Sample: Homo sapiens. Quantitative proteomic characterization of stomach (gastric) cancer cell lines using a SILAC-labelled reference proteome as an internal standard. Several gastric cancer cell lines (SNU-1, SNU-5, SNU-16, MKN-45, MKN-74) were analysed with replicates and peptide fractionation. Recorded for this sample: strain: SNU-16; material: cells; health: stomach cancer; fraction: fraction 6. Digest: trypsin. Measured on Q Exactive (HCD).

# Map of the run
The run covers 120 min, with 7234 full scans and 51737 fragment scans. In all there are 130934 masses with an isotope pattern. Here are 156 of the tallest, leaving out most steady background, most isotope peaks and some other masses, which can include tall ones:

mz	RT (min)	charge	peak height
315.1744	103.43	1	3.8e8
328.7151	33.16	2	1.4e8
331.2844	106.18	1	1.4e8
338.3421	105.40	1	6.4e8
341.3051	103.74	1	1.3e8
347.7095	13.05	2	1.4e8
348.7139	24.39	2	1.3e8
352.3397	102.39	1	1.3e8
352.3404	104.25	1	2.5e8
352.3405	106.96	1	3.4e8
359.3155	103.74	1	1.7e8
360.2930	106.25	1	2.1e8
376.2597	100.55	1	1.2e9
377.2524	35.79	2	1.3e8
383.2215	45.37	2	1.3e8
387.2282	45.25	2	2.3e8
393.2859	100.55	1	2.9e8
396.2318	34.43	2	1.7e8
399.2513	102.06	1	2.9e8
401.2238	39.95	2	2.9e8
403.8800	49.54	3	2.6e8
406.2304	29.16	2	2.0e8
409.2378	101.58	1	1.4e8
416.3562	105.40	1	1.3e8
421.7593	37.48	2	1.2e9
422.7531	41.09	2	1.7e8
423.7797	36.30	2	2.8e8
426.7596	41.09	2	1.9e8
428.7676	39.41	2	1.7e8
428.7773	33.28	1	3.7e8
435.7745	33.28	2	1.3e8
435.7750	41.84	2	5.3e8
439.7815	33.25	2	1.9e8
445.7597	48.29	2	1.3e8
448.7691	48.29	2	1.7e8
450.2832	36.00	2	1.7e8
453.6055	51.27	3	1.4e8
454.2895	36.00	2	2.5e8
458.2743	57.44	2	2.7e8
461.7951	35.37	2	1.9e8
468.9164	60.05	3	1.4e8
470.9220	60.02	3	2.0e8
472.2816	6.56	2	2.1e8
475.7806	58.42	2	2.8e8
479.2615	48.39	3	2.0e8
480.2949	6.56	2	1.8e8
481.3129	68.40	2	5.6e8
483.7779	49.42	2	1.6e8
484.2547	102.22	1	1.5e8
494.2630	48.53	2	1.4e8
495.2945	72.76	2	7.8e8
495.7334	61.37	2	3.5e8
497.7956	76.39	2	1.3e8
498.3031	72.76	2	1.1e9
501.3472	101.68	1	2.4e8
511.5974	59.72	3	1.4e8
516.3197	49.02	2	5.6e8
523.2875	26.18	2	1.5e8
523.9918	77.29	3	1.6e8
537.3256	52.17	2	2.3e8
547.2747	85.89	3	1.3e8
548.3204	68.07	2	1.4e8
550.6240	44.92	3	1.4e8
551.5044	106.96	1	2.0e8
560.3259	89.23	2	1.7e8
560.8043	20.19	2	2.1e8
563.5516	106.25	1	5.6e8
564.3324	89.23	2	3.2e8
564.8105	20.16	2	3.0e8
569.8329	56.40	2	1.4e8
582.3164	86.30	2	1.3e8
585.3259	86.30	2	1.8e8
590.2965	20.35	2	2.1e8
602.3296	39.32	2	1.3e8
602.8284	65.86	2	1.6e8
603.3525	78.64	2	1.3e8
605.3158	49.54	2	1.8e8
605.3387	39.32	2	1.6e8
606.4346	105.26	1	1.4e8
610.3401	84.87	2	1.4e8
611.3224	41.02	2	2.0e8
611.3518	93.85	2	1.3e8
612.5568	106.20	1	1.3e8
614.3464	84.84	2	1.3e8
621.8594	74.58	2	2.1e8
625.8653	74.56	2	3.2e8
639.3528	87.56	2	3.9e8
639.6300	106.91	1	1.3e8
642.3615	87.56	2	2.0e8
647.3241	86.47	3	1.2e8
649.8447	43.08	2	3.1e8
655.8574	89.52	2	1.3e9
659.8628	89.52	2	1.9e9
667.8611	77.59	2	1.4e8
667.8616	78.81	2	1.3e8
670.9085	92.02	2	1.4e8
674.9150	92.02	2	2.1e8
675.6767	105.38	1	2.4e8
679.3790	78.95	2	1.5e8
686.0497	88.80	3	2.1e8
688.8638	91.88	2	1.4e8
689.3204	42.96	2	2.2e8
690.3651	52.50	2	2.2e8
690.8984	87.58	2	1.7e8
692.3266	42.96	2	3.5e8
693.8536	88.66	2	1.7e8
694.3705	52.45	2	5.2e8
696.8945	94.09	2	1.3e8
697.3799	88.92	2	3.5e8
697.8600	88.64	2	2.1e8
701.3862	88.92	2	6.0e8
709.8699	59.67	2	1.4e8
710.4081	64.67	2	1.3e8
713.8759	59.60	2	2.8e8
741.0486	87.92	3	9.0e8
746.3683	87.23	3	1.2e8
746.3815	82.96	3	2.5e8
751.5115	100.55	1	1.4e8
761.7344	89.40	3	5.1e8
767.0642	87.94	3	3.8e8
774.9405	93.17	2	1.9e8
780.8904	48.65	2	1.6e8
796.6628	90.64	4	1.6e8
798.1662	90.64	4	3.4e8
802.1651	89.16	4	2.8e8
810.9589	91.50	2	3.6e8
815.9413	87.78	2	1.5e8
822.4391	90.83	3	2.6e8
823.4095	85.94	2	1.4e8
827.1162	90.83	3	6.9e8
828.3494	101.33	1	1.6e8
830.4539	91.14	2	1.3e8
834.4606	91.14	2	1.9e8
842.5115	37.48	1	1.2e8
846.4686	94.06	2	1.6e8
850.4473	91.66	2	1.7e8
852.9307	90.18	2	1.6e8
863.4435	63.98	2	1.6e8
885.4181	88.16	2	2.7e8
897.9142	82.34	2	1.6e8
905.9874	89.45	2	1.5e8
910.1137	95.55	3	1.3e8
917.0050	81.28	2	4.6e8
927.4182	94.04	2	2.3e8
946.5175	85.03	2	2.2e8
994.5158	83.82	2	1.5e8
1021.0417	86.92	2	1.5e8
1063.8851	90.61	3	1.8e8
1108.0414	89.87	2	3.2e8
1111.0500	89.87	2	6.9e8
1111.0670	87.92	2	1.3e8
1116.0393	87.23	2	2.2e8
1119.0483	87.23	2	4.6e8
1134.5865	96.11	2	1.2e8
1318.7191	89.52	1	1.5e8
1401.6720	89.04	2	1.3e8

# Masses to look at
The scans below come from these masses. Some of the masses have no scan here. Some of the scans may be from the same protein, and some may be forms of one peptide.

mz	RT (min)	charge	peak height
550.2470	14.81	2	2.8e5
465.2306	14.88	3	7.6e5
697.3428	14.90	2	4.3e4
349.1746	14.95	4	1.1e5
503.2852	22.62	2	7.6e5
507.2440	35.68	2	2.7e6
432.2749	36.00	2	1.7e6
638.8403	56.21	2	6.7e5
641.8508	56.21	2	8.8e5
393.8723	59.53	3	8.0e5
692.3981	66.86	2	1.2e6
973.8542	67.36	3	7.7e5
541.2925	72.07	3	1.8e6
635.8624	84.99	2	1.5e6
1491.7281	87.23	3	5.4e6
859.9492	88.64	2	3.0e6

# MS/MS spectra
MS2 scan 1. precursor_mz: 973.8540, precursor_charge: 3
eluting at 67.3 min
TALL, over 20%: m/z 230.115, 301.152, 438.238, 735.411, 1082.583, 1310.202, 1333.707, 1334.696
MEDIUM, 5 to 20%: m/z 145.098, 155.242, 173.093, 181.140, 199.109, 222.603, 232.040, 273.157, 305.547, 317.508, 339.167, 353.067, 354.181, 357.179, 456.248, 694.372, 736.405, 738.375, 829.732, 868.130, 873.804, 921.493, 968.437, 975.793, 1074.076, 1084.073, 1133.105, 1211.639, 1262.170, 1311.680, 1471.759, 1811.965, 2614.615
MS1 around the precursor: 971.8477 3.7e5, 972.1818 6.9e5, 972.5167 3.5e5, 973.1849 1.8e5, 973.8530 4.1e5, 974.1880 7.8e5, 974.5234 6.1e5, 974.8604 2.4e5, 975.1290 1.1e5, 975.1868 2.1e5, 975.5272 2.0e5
Best hit: TAGAPTGTVPQQLQVHGVQQSVPVTQER(+6.02) (0.90)
Assigned peaks:
181.140  y_1
438.238  y_3
735.411  y_6
921.493  y_8
1333.707  y_12
1082.583  y_19++
1310.202  y_24++
173.093  b_2
230.115  b_3
301.152  b_4
1074.076  y_19-NH3++
738.375  b_9-H2O
1084.073  b_22-H2O++
1133.105  b_23-NH3++
145.098  a_2
273.157  a_4
199.109  internal-PT
354.181  internal-PQQ
357.179  internal-PTGT
456.248  internal-PTGTV

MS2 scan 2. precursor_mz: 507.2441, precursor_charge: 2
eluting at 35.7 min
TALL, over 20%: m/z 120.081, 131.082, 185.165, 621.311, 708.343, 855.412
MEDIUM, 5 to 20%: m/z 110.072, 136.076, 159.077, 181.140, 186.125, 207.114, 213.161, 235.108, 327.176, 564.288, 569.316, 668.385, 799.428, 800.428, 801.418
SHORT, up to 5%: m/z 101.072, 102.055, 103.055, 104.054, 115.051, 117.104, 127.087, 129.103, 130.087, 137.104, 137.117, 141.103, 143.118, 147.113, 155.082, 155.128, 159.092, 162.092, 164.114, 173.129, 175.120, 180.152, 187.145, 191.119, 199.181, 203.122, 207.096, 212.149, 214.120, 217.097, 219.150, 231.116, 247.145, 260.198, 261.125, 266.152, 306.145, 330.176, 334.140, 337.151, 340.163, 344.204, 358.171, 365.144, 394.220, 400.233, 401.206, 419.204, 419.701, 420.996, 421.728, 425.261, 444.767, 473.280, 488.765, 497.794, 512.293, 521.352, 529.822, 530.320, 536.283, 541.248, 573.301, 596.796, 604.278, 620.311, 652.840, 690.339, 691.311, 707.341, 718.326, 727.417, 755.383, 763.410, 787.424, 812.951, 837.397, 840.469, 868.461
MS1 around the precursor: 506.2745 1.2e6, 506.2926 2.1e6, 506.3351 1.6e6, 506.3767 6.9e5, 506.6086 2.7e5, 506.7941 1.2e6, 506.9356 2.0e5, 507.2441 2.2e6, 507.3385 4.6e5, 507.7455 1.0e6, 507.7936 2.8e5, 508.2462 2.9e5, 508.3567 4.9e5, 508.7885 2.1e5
Best hit: SAFSGGYYR(+6.02) (0.99)
Assigned peaks:
181.140  y_1
344.204  y_2
564.288  y_4
621.311  y_5
708.343  y_6
855.412  y_7
159.077  b_2
306.145  b_3
164.114  y_1-NH3
327.176  y_2-NH3
604.278  y_5-NH3
691.311  y_6-NH3
837.397  y_7-H2O
419.204  y_7-H2O++
131.082  a_2
115.051  internal-GG
207.114  internal-FS-CO
217.097  internal-FS-H2O
235.108  internal-FS
120.081  immonium F
136.076  immonium Y
419.701  y_7-H2O++ iso1

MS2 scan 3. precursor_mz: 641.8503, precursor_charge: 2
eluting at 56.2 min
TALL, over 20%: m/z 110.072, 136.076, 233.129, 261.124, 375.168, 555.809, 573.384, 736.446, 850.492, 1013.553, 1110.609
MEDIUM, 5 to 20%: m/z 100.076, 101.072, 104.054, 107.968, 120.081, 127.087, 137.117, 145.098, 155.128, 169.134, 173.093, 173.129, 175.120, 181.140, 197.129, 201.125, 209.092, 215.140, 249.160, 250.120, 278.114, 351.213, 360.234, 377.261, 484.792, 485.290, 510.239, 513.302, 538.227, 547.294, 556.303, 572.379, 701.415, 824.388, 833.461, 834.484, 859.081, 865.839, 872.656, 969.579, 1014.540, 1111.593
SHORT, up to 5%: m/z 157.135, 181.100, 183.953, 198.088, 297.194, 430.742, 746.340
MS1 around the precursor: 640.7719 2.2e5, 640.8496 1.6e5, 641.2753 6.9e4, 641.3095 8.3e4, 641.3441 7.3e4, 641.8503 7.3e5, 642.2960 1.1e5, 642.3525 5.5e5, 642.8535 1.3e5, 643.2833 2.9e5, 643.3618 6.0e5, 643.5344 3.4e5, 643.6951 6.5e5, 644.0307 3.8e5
Best hit: ATPYNYPVPVR(+6.02) (0.99)
Assigned peaks:
181.140  y_1
377.261  y_3
573.384  y_5
736.446  y_6
850.492  y_7
1013.553  y_8
1110.609  y_9
555.809  y_9++
173.093  b_2
360.234  y_3-NH3
833.461  y_7-NH3
547.294  y_9-NH3++
145.098  a_2
169.134  internal-PV-CO
197.129  internal-PV
233.129  internal-PY-CO
250.120  internal-YN-CO
261.124  internal-PY
278.114  internal-YN
375.168  internal-PYN
136.076  immonium Y

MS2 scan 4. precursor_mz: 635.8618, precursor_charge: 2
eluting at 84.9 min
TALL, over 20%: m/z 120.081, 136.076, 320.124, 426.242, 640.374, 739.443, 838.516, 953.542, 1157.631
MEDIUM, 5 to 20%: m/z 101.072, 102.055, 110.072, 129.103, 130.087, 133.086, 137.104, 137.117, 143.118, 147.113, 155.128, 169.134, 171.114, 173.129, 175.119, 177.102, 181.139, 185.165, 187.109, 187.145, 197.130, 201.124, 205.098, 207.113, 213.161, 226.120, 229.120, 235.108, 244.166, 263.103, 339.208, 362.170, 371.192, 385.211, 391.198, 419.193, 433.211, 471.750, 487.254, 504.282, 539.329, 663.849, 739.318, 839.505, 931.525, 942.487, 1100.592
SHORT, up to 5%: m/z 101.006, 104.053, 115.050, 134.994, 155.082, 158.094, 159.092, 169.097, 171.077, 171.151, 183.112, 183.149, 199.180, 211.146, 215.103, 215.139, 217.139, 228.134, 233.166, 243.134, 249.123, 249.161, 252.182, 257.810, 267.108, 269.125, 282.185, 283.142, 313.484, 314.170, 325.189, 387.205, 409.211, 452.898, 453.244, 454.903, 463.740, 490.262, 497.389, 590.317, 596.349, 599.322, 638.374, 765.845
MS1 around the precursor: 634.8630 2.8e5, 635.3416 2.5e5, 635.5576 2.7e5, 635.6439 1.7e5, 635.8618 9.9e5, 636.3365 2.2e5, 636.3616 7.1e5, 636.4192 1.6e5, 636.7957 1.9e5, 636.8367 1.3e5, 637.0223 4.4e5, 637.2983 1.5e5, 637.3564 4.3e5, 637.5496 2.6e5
Best hit: IGFDVVTLSGTR(+6.02) (0.99)
Assigned peaks:
181.139  y_1
282.185  y_2
339.208  y_3
426.242  y_4
539.329  y_5
640.374  y_6
739.443  y_7
838.516  y_8
953.542  y_9
1100.592  y_10
1157.631  y_11
171.114  b_2
433.211  b_4
409.211  y_4-NH3
143.118  a_2
173.129  internal-VT-CO
177.102  internal-GF-CO
183.112  internal-VT-H2O
187.109  internal-DV-CO
187.145  internal-TL-CO
197.130  internal-TL-H2O
201.124  internal-VT
205.098  internal-GF
215.103  internal-DV
215.139  internal-TL
235.108  internal-FD-CO
263.103  internal-FD
314.170  internal-DVV
320.124  internal-GFD
362.170  internal-FDV
419.193  internal-GFDV
120.081  immonium F

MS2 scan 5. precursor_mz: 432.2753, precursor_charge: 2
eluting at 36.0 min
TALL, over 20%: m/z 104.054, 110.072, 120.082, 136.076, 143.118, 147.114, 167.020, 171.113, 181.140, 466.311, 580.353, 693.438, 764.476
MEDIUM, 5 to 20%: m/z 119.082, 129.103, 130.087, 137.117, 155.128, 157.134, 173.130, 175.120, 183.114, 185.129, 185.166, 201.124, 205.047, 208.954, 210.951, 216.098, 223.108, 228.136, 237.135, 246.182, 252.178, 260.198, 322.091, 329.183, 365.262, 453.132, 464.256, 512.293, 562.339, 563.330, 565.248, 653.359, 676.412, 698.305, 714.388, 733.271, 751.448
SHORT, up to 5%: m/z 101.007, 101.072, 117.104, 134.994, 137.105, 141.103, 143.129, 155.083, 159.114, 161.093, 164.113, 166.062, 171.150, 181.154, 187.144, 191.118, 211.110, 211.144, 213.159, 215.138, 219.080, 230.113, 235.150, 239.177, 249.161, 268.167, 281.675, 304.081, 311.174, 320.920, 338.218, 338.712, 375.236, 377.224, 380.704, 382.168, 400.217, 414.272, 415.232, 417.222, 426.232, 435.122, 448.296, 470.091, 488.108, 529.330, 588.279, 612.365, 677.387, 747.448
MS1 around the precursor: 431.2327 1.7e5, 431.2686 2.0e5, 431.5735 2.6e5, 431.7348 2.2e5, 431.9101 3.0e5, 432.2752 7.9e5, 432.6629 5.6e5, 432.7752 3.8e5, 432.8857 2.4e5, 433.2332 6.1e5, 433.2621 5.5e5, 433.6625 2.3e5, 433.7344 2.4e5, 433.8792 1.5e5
Best hit: VALNTLAR(+6.02) (0.99)
Assigned peaks:
181.140  y_1
252.178  y_2
365.262  y_3
466.311  y_4
580.353  y_5
693.438  y_6
764.476  y_7
171.113  b_2
164.113  y_1-NH3
235.150  y_2-NH3
448.296  y_4-H2O
562.339  y_5-H2O
563.330  y_5-NH3
281.675  y_5-H2O++
676.412  y_6-NH3
338.218  y_6-H2O++
338.712  y_6-NH3++
747.448  y_7-NH3
143.118  a_2
157.134  internal-AL-CO
185.129  internal-AL
187.144  internal-TL-CO
215.138  internal-TL
216.098  internal-NT
228.136  internal-LN
311.174  internal-LNT-H2O
329.183  internal-LNT
400.217  internal-ALNT

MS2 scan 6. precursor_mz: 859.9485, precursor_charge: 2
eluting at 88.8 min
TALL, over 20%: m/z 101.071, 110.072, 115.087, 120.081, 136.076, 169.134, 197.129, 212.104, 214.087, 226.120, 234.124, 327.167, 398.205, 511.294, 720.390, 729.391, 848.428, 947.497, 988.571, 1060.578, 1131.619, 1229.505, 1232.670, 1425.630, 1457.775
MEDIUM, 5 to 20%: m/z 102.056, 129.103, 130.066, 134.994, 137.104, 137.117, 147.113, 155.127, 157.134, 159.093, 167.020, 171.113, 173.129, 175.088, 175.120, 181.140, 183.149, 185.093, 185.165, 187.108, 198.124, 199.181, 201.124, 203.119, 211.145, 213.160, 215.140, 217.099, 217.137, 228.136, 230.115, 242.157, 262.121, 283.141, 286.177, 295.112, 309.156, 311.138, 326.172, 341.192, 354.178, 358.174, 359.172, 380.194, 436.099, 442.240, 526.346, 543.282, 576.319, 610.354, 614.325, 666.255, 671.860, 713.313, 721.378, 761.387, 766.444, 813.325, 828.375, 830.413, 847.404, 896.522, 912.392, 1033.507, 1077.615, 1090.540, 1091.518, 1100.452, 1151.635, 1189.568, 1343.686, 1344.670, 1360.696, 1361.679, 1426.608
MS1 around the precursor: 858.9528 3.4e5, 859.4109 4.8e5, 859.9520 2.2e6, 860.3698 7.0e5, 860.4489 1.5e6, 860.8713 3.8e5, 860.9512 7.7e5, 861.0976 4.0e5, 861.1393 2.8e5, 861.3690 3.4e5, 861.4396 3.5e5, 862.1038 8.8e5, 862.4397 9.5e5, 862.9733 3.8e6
Best hit: NFPQTALVSFATTGEK(+8.01) (0.99)
Assigned peaks:
155.127  y_1
341.192  y_3
442.240  y_4
543.282  y_5
614.325  y_6
761.387  y_7
848.428  y_8
947.497  y_9
1060.578  y_10
1131.619  y_11
1232.670  y_12
1457.775  y_14
729.391  y_14++
262.121  b_2
359.172  b_3
137.117  y_1-H2O
830.413  y_8-H2O
1343.686  y_13-NH3
671.860  y_13-H2O++
720.390  y_14-H2O++
1361.679  b_13-NH3
234.124  a_2
286.177  internal-TAL
309.156  internal-PQT-H2O
327.167  internal-PQT
398.205  internal-PQTA
610.354  internal-PQTALV
101.071  immonium Q
102.056  immonium E
120.081  immonium F

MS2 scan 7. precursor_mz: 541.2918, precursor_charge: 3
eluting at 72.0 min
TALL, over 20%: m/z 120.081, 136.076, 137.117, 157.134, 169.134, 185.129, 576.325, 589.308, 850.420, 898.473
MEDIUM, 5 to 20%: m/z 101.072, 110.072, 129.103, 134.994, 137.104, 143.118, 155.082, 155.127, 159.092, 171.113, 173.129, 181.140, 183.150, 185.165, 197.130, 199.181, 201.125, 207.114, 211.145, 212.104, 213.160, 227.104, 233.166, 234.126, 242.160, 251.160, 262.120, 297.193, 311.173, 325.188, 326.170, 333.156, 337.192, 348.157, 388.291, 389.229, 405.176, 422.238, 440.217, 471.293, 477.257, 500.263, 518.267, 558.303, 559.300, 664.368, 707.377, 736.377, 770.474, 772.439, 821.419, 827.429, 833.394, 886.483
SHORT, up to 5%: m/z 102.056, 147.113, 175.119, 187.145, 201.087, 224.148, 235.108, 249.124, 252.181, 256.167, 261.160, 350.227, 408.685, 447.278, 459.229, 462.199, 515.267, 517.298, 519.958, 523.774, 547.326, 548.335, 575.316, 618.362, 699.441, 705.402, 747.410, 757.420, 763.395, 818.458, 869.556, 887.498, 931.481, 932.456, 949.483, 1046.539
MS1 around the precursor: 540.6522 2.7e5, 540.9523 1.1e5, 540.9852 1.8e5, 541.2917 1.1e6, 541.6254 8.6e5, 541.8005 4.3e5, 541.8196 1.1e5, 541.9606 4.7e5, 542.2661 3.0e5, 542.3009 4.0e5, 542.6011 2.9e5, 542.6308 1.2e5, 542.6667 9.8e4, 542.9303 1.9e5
Best hit: K(+8.01)NPEVPVNFAEFSK(+8.01) (0.99)
Assigned peaks:
155.127  y_1
242.160  y_2
389.229  y_3
518.267  y_4
589.308  y_5
736.377  y_6
850.420  y_7
949.483  y_8
1046.539  y_9
523.774  y_9++
251.160  b_2
477.257  b_4
576.325  b_5
337.192  b_6++
772.439  b_7
886.483  b_8
137.117  y_1-H2O
224.148  y_2-H2O
500.263  y_4-H2O
833.394  y_7-NH3
931.481  y_8-H2O
932.456  y_8-NH3
515.267  y_9-NH3++
559.300  b_5-NH3
169.134  internal-VP-CO
197.130  internal-VP
201.087  internal-AE
207.114  internal-FS-CO
212.104  internal-NP
227.104  internal-PE
234.126  internal-NF-CO
235.108  internal-FS
262.120  internal-NF
311.173  internal-PVN
326.170  internal-PEV
333.156  internal-NFA
348.157  internal-FAE
440.217  internal-NPEV
462.199  internal-NFAE
102.056  immonium E
120.081  immonium F

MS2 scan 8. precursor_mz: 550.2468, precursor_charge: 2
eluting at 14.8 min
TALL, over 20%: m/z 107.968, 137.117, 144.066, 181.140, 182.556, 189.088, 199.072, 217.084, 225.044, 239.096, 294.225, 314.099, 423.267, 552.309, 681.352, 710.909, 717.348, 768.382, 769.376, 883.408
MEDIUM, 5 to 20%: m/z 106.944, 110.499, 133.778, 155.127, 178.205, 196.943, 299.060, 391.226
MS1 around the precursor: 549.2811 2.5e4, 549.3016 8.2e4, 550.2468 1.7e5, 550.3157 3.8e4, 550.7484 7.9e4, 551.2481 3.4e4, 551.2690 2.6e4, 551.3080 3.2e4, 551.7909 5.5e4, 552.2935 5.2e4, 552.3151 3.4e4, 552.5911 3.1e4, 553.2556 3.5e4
Best hit: DTDSEEEIR(+6.02) (0.99)
Assigned peaks:
181.140  y_1
294.225  y_2
423.267  y_3
552.309  y_4
681.352  y_5
768.382  y_6
883.408  y_7
217.084  b_2
199.072  b_2-H2O
314.099  b_3-H2O
189.088  a_2

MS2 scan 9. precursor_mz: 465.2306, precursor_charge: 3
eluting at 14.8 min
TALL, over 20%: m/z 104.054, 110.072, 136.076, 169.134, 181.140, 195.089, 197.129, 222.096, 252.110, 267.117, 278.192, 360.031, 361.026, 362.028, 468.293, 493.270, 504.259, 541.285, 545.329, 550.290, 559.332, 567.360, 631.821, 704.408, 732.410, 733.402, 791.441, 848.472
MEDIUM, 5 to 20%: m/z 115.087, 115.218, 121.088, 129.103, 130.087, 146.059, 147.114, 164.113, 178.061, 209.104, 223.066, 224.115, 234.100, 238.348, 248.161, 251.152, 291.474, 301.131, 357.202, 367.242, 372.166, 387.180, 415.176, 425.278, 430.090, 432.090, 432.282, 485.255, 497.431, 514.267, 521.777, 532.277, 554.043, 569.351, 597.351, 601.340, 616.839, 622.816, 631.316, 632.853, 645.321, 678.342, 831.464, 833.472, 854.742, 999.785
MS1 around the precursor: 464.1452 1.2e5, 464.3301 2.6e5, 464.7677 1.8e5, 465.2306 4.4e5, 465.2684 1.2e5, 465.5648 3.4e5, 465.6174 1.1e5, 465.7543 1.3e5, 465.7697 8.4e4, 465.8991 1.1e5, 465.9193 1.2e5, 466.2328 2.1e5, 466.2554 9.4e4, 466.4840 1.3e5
Best hit: MYGGHGSHVTSVR(+6.02) (0.99)
Assigned peaks:
181.140  y_1
367.242  y_3
468.293  y_4
567.360  y_5
704.408  y_6
791.441  y_7
848.472  y_8
493.270  y_9++
521.777  y_10++
550.290  y_11++
631.821  y_12++
164.113  y_1-NH3
541.285  y_11-H2O++
622.816  y_12-H2O++
267.117  a_2
195.089  internal-GH
252.110  internal-GGH
415.176  internal-YGGH
104.054  immonium M
110.072  immonium H
136.076  immonium Y

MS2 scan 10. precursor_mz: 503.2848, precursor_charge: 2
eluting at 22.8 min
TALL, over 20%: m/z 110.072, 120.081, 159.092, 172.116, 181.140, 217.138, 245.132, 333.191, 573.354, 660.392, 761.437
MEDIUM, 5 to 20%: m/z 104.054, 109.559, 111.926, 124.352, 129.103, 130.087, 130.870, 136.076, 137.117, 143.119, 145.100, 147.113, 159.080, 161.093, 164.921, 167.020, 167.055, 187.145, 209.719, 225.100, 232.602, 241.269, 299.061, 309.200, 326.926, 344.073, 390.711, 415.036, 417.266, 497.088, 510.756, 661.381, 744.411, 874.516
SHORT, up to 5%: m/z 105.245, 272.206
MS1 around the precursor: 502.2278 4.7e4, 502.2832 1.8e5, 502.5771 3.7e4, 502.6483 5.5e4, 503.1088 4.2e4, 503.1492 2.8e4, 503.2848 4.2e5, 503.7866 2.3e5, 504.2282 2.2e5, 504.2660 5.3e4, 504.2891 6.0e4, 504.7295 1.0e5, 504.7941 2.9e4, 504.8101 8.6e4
Best hit: MLTSGVVHR(+6.02) (0.99)
Assigned peaks:
181.140  y_1
417.266  y_3
573.354  y_5
660.392  y_6
761.437  y_7
874.516  y_8
245.132  b_2
744.411  y_7-NH3
217.138  a_2
104.054  immonium M
110.072  immonium H

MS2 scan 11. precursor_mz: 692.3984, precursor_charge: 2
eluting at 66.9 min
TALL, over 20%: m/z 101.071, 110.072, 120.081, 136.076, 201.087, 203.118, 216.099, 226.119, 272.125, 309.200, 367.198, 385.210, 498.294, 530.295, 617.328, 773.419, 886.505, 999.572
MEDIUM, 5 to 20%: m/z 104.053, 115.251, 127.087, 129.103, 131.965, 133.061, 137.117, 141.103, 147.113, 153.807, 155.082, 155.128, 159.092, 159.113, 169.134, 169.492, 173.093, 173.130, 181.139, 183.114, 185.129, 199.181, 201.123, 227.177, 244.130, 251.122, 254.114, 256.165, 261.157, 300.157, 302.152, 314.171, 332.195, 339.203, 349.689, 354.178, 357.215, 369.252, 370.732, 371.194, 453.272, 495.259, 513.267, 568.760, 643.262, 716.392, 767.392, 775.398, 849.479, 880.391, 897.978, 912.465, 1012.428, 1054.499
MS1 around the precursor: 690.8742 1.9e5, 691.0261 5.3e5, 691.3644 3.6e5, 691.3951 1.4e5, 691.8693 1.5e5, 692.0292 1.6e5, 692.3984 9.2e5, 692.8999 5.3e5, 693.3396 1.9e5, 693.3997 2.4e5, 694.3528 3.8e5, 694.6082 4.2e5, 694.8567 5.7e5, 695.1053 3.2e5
Best hit: EAALILGVSPTANK (0.99)
Assigned peaks:
147.113  y_1
261.157  y_2
332.195  y_3
530.295  y_5
617.328  y_6
716.392  y_7
773.419  y_8
886.505  y_9
201.087  b_2
272.125  b_3
385.210  b_4
498.294  b_5
129.103  y_1-H2O
513.267  y_5-NH3
254.114  b_3-H2O
367.198  b_4-H2O
173.093  a_2
244.130  a_3
357.215  a_4
185.129  internal-AL
199.181  internal-LI-CO
227.177  internal-LI
256.165  internal-AAL
369.252  internal-AALI

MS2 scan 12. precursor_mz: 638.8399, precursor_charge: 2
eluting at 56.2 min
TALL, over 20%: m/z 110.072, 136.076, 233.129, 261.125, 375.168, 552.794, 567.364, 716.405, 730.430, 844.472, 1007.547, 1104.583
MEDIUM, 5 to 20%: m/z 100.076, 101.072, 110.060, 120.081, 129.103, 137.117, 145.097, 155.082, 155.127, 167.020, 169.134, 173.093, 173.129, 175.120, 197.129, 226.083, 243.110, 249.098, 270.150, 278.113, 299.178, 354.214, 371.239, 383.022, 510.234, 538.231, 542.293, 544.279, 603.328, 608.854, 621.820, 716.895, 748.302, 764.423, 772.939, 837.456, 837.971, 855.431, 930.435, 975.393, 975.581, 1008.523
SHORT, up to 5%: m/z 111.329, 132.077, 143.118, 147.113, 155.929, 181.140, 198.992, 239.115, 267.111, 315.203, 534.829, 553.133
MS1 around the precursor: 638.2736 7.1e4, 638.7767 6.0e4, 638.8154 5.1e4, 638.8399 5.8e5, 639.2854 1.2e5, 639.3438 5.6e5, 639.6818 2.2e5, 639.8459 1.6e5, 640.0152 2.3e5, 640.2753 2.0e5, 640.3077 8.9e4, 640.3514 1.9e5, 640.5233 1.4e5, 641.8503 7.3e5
Compared with scan 3, the neutral mass is about 6.02 Da lighter. Recurring here: scan 3's b_2. Moved by the same mass: that scan's y_1 to 175.120, y_3 to 371.239, y_5 to 567.364, y_6 to 730.430, y_7 to 844.472.
Best hit: ATPYNYPVPVR (0.99)
Assigned peaks:
175.120  y_1
371.239  y_3
567.364  y_5
730.430  y_6
844.472  y_7
1007.547  y_8
1104.583  y_9
552.794  y_9++
603.328  y_10++
173.093  b_2
354.214  y_3-NH3
544.279  y_9-NH3++
155.082  b_2-H2O
145.097  a_2
169.134  internal-PV-CO
197.129  internal-PV
233.129  internal-PY-CO
261.125  internal-PY
278.113  internal-YN
375.168  internal-PYN
538.231  internal-PYNY
136.076  immonium Y

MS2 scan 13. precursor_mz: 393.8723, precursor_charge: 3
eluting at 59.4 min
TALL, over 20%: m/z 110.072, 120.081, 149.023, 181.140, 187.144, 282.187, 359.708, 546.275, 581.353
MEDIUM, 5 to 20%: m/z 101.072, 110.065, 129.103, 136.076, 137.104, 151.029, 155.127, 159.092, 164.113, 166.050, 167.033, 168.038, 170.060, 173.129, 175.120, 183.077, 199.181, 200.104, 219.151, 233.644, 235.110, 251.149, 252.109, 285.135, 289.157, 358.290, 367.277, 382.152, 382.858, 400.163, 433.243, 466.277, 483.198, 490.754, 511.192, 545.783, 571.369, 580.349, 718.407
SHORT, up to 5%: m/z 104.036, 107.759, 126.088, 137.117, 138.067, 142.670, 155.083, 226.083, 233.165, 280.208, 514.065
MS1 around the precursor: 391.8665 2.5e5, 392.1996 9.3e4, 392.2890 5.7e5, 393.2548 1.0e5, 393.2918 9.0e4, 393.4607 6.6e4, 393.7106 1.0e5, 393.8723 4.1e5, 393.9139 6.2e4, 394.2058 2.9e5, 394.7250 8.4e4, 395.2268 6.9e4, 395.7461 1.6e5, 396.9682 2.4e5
Best hit: AQDFHWLTR(+6.02) (0.99)
Assigned peaks:
181.140  y_1
282.187  y_2
581.353  y_4
718.407  y_5
359.708  y_5++
433.243  y_6++
490.754  y_7++
200.104  b_2
164.113  y_1-NH3
545.783  y_8-H2O++
546.275  y_8-NH3++
183.077  b_2-NH3
285.135  internal-FH
400.163  internal-DFH
101.072  immonium Q
110.072  immonium H
120.081  immonium F
159.092  immonium W

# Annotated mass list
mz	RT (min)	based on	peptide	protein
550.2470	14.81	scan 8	DTDSEEEIR(+6.02)	CALM1
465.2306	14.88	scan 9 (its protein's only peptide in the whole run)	MYGGHGSHVTSVR(+6.02)	EML3 (rests on one peptide)
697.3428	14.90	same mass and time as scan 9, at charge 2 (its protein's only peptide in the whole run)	MYGGHGSHVTSVR(+6.02)	EML3 (rests on one peptide)
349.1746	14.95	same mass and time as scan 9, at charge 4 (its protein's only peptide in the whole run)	MYGGHGSHVTSVR(+6.02)	EML3 (rests on one peptide)
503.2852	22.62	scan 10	MLTSGVVHR(+6.02)	DHX38
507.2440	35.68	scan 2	SAFSGGYYR(+6.02)	DNAJC19
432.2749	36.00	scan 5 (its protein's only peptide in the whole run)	VALNTLAR(+6.02)	QPRT (rests on one peptide)
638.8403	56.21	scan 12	ATPYNYPVPVR	NDUFA3
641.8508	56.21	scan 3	ATPYNYPVPVR(+6.02)	NDUFA3
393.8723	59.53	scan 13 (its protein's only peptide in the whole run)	AQDFHWLTR(+6.02)	HACL1 (rests on one peptide)
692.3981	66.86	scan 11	EAALILGVSPTANK	DNAJC19
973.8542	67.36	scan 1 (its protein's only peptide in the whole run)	TAGAPTGTVPQQLQVHGVQQSVPVTQER(+6.02)	RFX1 (rests on one peptide)
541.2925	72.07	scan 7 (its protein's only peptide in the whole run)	K(+8.01)NPEVPVNFAEFSK(+8.01)	HMGB3 (rests on one peptide)
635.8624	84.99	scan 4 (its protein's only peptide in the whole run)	IGFDVVTLSGTR(+6.02)	NTPCR (rests on one peptide)
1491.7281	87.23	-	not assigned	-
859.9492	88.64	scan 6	NFPQTALVSFATTGEK(+8.01)	EMC1

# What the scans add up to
- Scans 2 and 11: 2 peptides of Mitochondrial import inner membrane translocase subunit TIM14 (DNAJC19, Q96DA6). These scans cover residues 43-51 and 62-75 of its 116 residues.